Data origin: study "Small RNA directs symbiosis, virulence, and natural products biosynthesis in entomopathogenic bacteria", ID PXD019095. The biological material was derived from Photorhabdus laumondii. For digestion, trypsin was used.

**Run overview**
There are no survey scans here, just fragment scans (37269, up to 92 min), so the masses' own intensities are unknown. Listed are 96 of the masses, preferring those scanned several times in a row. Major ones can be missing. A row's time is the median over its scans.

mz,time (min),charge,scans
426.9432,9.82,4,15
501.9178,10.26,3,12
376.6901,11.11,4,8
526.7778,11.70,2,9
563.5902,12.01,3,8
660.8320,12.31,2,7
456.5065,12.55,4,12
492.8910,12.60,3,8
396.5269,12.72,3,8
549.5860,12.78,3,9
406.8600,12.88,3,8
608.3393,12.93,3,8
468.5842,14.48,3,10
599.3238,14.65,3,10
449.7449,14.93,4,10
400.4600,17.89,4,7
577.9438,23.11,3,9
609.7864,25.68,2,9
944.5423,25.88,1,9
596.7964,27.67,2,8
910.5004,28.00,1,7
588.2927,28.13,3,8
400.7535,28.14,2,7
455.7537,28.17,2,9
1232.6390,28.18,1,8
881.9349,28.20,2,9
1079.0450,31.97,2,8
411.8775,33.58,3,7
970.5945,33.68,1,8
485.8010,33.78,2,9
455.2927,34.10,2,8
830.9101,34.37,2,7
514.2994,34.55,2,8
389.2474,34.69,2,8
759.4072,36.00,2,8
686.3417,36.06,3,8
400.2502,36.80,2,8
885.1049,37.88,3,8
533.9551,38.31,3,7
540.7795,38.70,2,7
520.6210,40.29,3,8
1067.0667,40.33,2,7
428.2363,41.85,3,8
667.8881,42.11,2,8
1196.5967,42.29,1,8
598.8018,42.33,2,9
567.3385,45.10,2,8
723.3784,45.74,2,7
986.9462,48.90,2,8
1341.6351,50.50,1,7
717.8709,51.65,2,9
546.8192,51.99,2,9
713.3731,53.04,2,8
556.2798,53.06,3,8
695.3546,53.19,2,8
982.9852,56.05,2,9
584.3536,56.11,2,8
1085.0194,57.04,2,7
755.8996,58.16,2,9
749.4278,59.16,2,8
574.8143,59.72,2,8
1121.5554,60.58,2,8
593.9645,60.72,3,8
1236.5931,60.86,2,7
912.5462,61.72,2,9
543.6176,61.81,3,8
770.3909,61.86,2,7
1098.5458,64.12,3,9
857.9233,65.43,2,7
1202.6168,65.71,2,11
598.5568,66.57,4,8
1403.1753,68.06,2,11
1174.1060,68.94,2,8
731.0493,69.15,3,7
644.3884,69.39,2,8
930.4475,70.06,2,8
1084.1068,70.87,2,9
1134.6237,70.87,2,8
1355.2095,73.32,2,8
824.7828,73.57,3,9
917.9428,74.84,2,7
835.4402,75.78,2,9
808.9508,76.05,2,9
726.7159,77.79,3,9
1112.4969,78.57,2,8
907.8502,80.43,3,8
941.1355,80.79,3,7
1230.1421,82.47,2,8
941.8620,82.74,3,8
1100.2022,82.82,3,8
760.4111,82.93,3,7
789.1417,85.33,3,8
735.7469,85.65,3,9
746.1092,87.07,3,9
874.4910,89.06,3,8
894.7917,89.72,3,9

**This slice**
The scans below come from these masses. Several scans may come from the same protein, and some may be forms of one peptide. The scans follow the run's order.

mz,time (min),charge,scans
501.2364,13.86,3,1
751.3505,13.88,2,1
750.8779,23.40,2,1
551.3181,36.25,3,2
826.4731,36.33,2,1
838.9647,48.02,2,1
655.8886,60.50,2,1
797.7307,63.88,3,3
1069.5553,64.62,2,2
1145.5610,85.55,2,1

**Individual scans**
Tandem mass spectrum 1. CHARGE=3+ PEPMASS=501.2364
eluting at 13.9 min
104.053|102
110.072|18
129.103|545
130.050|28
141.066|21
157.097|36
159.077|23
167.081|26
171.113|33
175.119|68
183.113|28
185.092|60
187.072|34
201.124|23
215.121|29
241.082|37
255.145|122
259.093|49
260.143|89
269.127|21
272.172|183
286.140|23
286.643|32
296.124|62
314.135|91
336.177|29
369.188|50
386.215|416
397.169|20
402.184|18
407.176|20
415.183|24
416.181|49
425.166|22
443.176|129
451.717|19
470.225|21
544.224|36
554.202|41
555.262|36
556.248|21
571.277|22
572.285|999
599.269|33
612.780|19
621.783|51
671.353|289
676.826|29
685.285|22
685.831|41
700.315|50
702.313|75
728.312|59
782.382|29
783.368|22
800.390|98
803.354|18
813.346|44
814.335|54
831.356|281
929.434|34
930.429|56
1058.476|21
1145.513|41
Peptide: MKPSEEEVADNPR, probability 99%
Annotation: 572.285 [y5]; 386.215 [y3]; 671.353 [y6]; 831.356 [b7]; 272.172 [y2]; 443.176 [PSEE internal]; 255.145 [y2-NH3]; 104.053 [imm M]; 800.390 [y7]; 314.135 [PSE internal]; 260.143 [b2]; 702.313 [b6]; 175.119 [y1]; 296.124 [PSE-H2O internal]; 185.092 [PS internal]; 930.429 [b8]; 814.335 [b7-NH3]; 621.783 [y11^2+]; 369.188 [y3-NH3]; 416.181 [b7^2+]; 259.093 [EE internal]; 813.346 [b7-H2O]; 1145.513 [y10]; 685.831 [y12^2+]; 241.082 [EE-H2O internal]; 157.097 [PS-CO internal]; 555.262 [b5-H2O]; 929.434 [y8]; 187.072 [AD internal]; 171.113 [VA internal]; 286.643 [y5^2+]; 676.826 [y12-H2O^2+]; 782.382 [y7-H2O]; 336.177 [y6^2+]; 167.081 [PS-H2O internal]; 415.183 [EVAD internal]; 159.077 [AD-CO internal]; 286.140 [VAD internal]; 685.285 [b6-NH3]; 783.368 [y7-NH3]; 1058.476 [y9]; 556.248 [b5-NH3]; 407.176 [b7-H2O^2+]; 612.780 [y11-H2O^2+]; 803.354 [a7]

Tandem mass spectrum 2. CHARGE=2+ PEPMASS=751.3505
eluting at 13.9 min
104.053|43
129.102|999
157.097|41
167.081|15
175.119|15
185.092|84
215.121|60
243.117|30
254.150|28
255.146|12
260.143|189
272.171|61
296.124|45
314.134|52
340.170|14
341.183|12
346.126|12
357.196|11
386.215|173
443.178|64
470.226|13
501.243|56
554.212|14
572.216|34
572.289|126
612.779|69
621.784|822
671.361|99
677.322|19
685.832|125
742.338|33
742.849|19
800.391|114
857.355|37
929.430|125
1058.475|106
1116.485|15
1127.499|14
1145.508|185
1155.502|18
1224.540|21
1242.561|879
The same neutral mass as scan 1, in a different charge state and at about the same time. Shared peaks include that scan's y2, y3, y7, y8, y9, y10, y11^2+ and y12^2+.
Peptide: MKPSEEEVADNPR, probability 99%
Annotation: 1242.561 [y11]; 621.784 [y11^2+]; 260.143 [b2]; 1145.508 [y10]; 386.215 [y3]; 685.832 [y12^2+]; 929.430 [y8]; 800.391 [y7]; 1058.475 [y9]; 185.092 [PS internal]; 612.779 [y11-H2O^2+]; 443.178 [PSEE internal]; 272.171 [y2]; 501.243 [y4]; 314.134 [PSE internal]; 296.124 [PSE-H2O internal]; 104.053 [imm M]; 157.097 [PS-CO internal]; 572.216 [PSEEE internal]; 243.117 [b2-NH3]; 1224.540 [y11-H2O]; 677.322 [y12-NH3^2+]; 1116.485 [b10]; 167.081 [PS-H2O internal]; 175.119 [y1]; 340.170 [b3-NH3]; 1127.499 [y10-H2O]; 255.146 [y2-NH3]; 346.126 [SEE internal]; 357.196 [b3]

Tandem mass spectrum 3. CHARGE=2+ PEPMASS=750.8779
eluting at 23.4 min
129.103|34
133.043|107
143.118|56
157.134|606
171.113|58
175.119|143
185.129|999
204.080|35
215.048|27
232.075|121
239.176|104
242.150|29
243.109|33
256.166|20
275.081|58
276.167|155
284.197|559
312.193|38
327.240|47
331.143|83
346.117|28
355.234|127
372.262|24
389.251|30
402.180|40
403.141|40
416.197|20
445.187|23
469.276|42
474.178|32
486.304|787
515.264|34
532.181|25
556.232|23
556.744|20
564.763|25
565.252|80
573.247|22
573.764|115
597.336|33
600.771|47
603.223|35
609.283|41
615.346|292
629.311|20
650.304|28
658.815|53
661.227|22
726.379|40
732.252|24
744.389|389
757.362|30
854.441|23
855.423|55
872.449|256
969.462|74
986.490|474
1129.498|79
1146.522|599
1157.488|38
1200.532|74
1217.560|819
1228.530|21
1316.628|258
Peptide: AIVAC[+57.0215]NQEEPITR, probability 99%
Annotation: 185.129 [b2]; 1217.560 [y10]; 486.304 [y4]; 157.134 [a2]; 1146.522 [y9]; 284.197 [b3]; 986.490 [y8]; 744.389 [y6]; 615.346 [y5]; 1316.628 [y11]; 872.449 [y7]; 276.167 [y2]; 175.119 [y1]; 355.234 [b4]; 232.075 [AC[+57.0215] internal]; 573.764 [y9^2+]; 133.043 [imm C(cam)]; 331.143 [VAC[+57.0215] internal]; 565.252 [y9-NH3^2+]; 1129.498 [y9-NH3]; 969.462 [y8-NH3]; 1200.532 [y10-NH3]; 171.113 [VA internal]; 275.081 [C[+57.0215]N internal]; 143.118 [VA-CO internal]; 855.423 [y7-NH3]; 658.815 [y11^2+]; 600.771 [y10-NH3^2+]; 327.240 [a4]; 469.276 [y4-NH3]; 609.283 [y10^2+]; 726.379 [y6-H2O]; 403.141 [C[+57.0215]NQ internal]; 312.193 [PIT internal]; 204.080 [AC[+57.0215]-CO internal]; 515.264 [b5]; 597.336 [y5-H2O]; 243.109 [NQ internal]; 474.178 [AC[+57.0215]NQ internal]; 757.362 [b7]; 389.251 [y3]; 650.304 [y11-NH3^2+]; 346.117 [AC[+57.0215]N internal]; 532.181 [C[+57.0215]NQE internal]; 564.763 [y9-H2O^2+]; 445.187 [VAC[+57.0215]N internal]; 854.441 [y7-H2O]; 629.311 [b6]

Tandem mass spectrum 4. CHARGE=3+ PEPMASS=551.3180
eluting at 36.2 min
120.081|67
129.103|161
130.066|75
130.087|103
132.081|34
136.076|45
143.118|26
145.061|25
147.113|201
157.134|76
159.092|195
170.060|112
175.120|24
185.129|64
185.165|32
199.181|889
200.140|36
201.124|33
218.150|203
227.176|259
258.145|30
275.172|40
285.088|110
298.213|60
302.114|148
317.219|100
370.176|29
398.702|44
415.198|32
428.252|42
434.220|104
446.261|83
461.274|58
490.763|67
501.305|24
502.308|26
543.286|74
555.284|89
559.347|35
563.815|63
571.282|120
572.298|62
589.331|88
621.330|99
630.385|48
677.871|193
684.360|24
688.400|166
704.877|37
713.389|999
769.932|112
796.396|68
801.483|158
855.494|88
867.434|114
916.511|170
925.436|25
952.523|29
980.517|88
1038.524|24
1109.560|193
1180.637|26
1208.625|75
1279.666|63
Peptide: LIAIDRDPQAIEVAK, probability 99%
Annotation: 713.389 [y13^2+]; 199.181 [a2]; 227.176 [b2]; 218.150 [y2]; 147.113 [y1]; 677.871 [y12^2+]; 129.103 [y1-H2O]; 769.932 [y14^2+]; 130.087 [y1-NH3]; 317.219 [y3]; 621.330 [y11^2+]; 855.494 [y8]; 446.261 [y4]; 157.134 [IA-CO internal]; 185.129 [IA internal]; 563.815 [y10^2+]; 298.213 [b3]; 630.385 [y6]; 428.252 [y8^2+]; 704.877 [y13-NH3^2+]; 200.140 [y2-H2O]; 559.347 [y5]; 201.124 [y2-NH3]

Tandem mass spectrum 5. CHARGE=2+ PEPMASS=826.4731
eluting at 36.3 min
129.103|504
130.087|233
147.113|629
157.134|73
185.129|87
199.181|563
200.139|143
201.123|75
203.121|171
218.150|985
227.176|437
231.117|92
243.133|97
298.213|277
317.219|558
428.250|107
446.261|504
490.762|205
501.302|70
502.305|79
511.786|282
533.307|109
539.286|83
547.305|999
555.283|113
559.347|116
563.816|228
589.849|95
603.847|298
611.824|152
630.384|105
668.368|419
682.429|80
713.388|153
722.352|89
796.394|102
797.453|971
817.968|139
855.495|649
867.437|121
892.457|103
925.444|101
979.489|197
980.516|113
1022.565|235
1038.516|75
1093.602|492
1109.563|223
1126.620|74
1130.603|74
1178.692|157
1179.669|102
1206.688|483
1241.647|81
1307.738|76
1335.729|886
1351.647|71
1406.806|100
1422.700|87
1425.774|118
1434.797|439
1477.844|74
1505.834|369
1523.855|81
Same neutral mass as scan 4, at another charge and at about the same time. Shared peaks include scan 4's y3, y4, y5, y6, y8, y8^2+, y10^2+ and y13^2+.
Peptide: LIAIDRDPQAIEVAK, probability 99%
Annotation: 547.305 [b10^2+]; 218.150 [y2]; 797.453 [b7]; 1335.729 [b12]; 855.495 [y8]; 147.113 [y1]; 199.181 [a2]; 317.219 [y3]; 129.103 [y1-H2O]; 446.261 [y4]; 1093.602 [b10]; 1206.688 [b11]; 1434.797 [b13]; 227.176 [b2]; 668.368 [b12^2+]; 1505.834 [b14]; 603.847 [b11^2+]; 511.786 [b9^2+]; 298.213 [b3]; 1022.565 [b9]; 130.087 [y1-NH3]; 563.816 [y10^2+]; 1178.692 [a11]; 713.388 [y13^2+]; 200.139 [y2-H2O]; 817.968 [p-NH3^2+]; 1425.774 [y13]; 559.347 [y5]; 428.250 [y8^2+]; 630.384 [y6]; 1406.806 [a13]; 243.133 [IE internal]; 185.129 [IA internal]; 539.286 [PQAIE internal]; 1241.647 [y11]; 682.429 [b6]; 1307.738 [a12]; 201.123 [y2-NH3]; 1126.620 [y10]; 1477.844 [a14]; 157.134 [IA-CO internal]

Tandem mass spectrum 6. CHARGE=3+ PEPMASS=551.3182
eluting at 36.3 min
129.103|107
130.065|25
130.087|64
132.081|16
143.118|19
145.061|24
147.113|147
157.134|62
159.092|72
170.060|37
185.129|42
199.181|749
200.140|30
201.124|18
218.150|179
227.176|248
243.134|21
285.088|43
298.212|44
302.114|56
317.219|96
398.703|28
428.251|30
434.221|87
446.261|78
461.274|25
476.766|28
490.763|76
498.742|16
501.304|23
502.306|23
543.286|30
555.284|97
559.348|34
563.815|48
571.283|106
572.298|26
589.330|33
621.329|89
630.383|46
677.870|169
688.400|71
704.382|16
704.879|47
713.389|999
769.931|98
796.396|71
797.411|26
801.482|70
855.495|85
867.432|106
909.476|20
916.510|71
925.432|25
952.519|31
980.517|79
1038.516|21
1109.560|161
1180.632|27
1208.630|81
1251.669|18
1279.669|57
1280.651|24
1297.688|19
The same precursor as scan 4 and at about the same time. Shared peaks include scan 4's y6, y8, y8^2+, y10^2+, y11^2+, y12^2+, y13^2+ and y14^2+.
Peptide: LIAIDRDPQAIEVAK, probability 99%
Annotation: 713.389 [y13^2+]; 199.181 [a2]; 227.176 [b2]; 218.150 [y2]; 677.870 [y12^2+]; 147.113 [y1]; 129.103 [y1-H2O]; 769.931 [y14^2+]; 317.219 [y3]; 621.329 [y11^2+]; 855.495 [y8]; 446.261 [y4]; 130.087 [y1-NH3]; 157.134 [IA-CO internal]; 563.815 [y10^2+]; 704.879 [y13-NH3^2+]; 630.383 [y6]; 298.212 [b3]; 185.129 [IA internal]; 559.348 [y5]; 952.519 [y9-H2O]; 200.140 [y2-H2O]; 428.251 [y8^2+]; 243.134 [IE internal]; 201.124 [y2-NH3]; 704.382 [y13-H2O^2+]

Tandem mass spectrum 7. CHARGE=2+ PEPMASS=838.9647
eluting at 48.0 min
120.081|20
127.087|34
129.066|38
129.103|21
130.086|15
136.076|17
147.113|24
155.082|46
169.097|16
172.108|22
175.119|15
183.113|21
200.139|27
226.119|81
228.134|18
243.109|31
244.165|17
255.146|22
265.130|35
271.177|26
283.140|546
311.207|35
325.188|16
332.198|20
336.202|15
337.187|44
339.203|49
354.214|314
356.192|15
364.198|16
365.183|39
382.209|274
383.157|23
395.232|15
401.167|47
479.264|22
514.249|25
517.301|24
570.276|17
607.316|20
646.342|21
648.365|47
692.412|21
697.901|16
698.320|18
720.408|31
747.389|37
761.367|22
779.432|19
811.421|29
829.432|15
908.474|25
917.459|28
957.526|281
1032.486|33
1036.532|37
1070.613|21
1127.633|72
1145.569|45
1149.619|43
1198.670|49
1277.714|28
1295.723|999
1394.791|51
Peptide: GPQVPAGLPLTEEQLK, probability 99%
Annotation: 1295.723 [y12]; 283.140 [b3]; 354.214 [a4]; 957.526 [y8]; 382.209 [b4]; 226.119 [PQ internal]; 1127.633 [y10]; 1394.791 [y13]; 1198.670 [y11]; 339.203 [PAGL internal]; 648.365 [y12^2+]; 155.082 [b2]; 365.183 [b4-NH3]; 129.066 [AG internal]; 747.389 [y6]; 265.130 [b3-H2O]; 127.087 [a2]; 720.408 [b8]; 1277.714 [y12-H2O]; 200.139 [QV-CO internal]; 147.113 [y1]; 517.301 [y4]; 255.146 [a3]; 479.264 [b5]; 1070.613 [y9]; 129.103 [y1-H2O]; 646.342 [y5]; 692.412 [a8]; 607.316 [b7]; 228.134 [QV internal]; 570.276 [PLTEE internal]; 364.198 [b4-H2O]; 169.097 [PA internal]; 697.901 [y13^2+]; 325.188 [PQV internal]; 130.086 [y1-NH3]

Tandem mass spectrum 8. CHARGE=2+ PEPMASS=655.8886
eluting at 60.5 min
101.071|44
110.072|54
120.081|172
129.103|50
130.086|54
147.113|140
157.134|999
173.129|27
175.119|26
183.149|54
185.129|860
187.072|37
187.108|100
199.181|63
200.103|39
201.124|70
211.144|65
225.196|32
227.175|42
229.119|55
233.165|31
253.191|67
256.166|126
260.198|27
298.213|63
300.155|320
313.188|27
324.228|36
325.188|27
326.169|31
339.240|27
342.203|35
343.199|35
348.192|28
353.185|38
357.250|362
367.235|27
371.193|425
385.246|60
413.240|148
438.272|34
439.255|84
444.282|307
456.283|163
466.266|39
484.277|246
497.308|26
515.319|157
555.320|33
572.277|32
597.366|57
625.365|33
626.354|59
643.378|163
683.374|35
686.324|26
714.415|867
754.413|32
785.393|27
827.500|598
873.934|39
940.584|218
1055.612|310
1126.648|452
Peptide: ALADLIAQASPIK, probability 99%
Annotation: 157.134 [a2]; 714.415 [y7]; 185.129 [b2]; 827.500 [y8]; 1126.648 [y11]; 371.193 [b4]; 357.250 [y3]; 300.155 [LAD internal]; 1055.612 [y10]; 444.282 [y4]; 484.277 [b5]; 940.584 [y9]; 456.283 [a5]; 643.378 [y6]; 515.319 [y5]; 413.240 [LADL internal]; 147.113 [y1]; 256.166 [b3]; 201.124 [DL-CO internal]; 211.144 [PI internal]; 298.213 [LIA internal]; 199.181 [LI-CO internal]; 626.354 [y6-NH3]; 597.366 [b6]; 229.119 [DL internal]; 130.086 [y1-NH3]; 183.149 [PI-CO internal]; 129.103 [y1-H2O]; 101.071 [imm Q]; 227.175 [LI internal]; 466.266 [b5-H2O]; 200.103 [AQ internal]; 353.185 [b4-H2O]; 187.072 [AD internal]; 343.199 [a4]; 342.203 [DLI internal]; 625.365 [y6-H2O]; 555.320 [y11-NH3^2+]; 313.188 [y6-H2O^2+]; 260.198 [y2]; 339.240 [y3-H2O]; 497.308 [y5-H2O]

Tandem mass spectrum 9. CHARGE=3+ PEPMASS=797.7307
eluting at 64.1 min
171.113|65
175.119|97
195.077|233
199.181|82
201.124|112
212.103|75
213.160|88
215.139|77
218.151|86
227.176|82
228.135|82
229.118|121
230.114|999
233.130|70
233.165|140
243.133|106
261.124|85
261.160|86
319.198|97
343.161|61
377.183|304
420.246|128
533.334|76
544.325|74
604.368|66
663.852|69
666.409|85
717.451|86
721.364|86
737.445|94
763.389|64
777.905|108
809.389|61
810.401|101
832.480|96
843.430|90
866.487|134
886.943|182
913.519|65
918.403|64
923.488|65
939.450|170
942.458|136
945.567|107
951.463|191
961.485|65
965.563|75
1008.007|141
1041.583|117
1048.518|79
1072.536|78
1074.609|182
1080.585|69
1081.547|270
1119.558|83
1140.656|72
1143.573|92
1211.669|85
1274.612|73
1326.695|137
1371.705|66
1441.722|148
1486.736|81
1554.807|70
Peptide: unidentified

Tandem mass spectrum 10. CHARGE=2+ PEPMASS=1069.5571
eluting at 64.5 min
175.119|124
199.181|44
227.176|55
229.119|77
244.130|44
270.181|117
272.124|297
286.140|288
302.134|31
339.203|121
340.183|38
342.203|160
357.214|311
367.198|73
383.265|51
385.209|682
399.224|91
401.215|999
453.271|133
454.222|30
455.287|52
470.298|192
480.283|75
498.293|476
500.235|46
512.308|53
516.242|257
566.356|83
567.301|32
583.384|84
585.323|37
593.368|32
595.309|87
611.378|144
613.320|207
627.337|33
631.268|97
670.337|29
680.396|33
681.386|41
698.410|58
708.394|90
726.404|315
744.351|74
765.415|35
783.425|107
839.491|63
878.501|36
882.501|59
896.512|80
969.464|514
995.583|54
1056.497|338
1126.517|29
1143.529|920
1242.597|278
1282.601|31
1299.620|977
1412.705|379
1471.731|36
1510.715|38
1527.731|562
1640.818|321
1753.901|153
Peptide: IDGVLLDLGVSSPQLDDPER, probability 99%
Annotation: 401.215 [y3]; 1299.620 [y12]; 1143.529 [y10]; 385.209 [b4]; 1527.731 [y14]; 969.464 [y8]; 498.293 [b5]; 1412.705 [y13]; 1056.497 [y9]; 1640.818 [y15]; 726.404 [b7]; 357.214 [a4]; 272.124 [DGV internal]; 286.140 [b3]; 1242.597 [y11]; 516.242 [y4]; 470.298 [a5]; 342.203 [LLD internal]; 1753.901 [y16]; 611.378 [b6]; 175.119 [y1]; 339.203 [PQL internal]; 270.181 [GVL internal]; 631.268 [y5]; 399.224 [LDLG internal]; 708.394 [b7-H2O]; 583.384 [a6]; 896.512 [b9]; 229.119 [b2]; 480.283 [b5-H2O]; 744.351 [y6]; 367.198 [b4-H2O]; 839.491 [b8]; 698.410 [a7]; 227.176 [LL internal]; 995.583 [b10]; 455.287 [LLDL internal]; 383.265 [GVLL internal]; 244.130 [GVS internal]; 199.181 [LL-CO internal]; 1510.715 [y14-NH3]; 878.501 [b9-H2O]; 593.368 [b6-H2O]; 1282.601 [y12-NH3]

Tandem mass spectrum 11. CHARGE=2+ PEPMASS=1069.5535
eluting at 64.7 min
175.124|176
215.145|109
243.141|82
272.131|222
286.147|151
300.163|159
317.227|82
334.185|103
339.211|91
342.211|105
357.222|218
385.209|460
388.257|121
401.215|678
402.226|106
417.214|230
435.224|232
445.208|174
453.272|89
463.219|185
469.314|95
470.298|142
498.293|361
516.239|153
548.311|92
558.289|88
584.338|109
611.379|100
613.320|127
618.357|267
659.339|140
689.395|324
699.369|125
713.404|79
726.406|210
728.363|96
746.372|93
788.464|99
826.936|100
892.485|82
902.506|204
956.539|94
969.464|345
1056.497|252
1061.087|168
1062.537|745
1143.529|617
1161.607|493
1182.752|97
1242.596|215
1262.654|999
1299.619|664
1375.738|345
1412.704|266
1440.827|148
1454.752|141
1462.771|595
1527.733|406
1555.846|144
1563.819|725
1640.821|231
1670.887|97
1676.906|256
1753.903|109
The same precursor as scan 10 and at about the same time. Recurring here: scan 10's y9, y10, y11, y12, y13, y14, y15 and y16.
Peptide: IDGVLLDLGVSSPQLDDPER, probability 99%
Annotation: 401.215 [y3]; 1299.619 [y12]; 1143.529 [y10]; 385.209 [b4]; 1527.733 [y14]; 498.293 [b5]; 969.464 [y8]; 1412.704 [y13]; 1056.497 [y9]; 1640.821 [y15]; 1242.596 [y11]; 726.406 [b7]; 516.239 [y4]; 286.147 [y2-H2O]; 470.298 [a5]; 1753.903 [y16]; 611.379 [b6]

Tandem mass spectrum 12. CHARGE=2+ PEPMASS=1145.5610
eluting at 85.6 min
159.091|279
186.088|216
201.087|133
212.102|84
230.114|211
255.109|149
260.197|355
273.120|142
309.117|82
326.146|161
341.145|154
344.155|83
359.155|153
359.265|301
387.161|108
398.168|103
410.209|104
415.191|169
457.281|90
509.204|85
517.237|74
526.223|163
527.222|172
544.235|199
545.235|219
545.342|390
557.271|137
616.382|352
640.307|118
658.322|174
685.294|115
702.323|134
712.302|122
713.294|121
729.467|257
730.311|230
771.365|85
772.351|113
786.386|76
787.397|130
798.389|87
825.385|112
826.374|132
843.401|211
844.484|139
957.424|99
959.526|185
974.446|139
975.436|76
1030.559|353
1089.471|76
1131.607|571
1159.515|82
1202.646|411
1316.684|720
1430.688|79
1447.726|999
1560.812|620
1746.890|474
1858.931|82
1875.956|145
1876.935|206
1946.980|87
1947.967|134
Peptide: GQSAAEWLMNATADDIAWVLK, probability 99%
Annotation: 1447.726 [y13]; 1316.684 [y12]; 1560.812 [y14]; 1131.607 [y10]; 1746.890 [y15]; 1202.646 [y11]; 545.342 [y4]; 260.197 [y2]; 1030.559 [y9]; 616.382 [y5]; 359.265 [y3]; 159.091 [imm W]; 729.467 [y6]; 730.311 [b7]; 186.088 [b2]; 843.401 [b8]; 230.114 [SAA internal]; 544.235 [b6]; 959.526 [y8]; 415.191 [b5]; 526.223 [b6-H2O]; 326.146 [b4-H2O]; 359.155 [SAAE internal]; 255.109 [b3-H2O]; 273.120 [b3]; 974.446 [b9]; 702.323 [a7]; 1947.967 [y17 13C]; 201.087 [AE internal]; 826.374 [b8-NH3]; 712.302 [b7-H2O]; 713.294 [b7-NH3]; 825.385 [b8-H2O]; 387.161 [AEW internal]; 398.168 [b5-NH3]; 1946.980 [y17]; 212.102 [SAA-H2O internal]; 344.155 [b4]; 1159.515 [b11]; 1430.688 [y13-NH3]; 975.436 [b9 13C]

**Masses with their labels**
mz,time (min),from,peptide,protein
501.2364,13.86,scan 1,MKPSEEEVADNPR,rsmH
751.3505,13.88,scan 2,MKPSEEEVADNPR,rsmH
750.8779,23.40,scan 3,AIVAC[+57.0215]NQEEPITR,rsmH
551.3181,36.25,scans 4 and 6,LIAIDRDPQAIEVAK,rsmH
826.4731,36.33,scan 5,LIAIDRDPQAIEVAK,rsmH
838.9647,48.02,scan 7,GPQVPAGLPLTEEQLK,rsmH
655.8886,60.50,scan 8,ALADLIAQASPIK,rsmH
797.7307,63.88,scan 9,no label,-
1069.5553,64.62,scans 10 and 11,IDGVLLDLGVSSPQLDDPER,rsmH
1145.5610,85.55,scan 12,GQSAAEWLMNATADDIAWVLK,rsmH

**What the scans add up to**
- Scans 1, 2, 3, 4, 5, 6, 7, 8, 10, 11 and 12: 7 peptides of Ribosomal RNA small subunit methyltransferase H (rsmH, Q7N139). These scans cover residues 52-66, 96-115, 134-154, 168-180, 183-195, 260-275 and 288-300 of its 314 residues.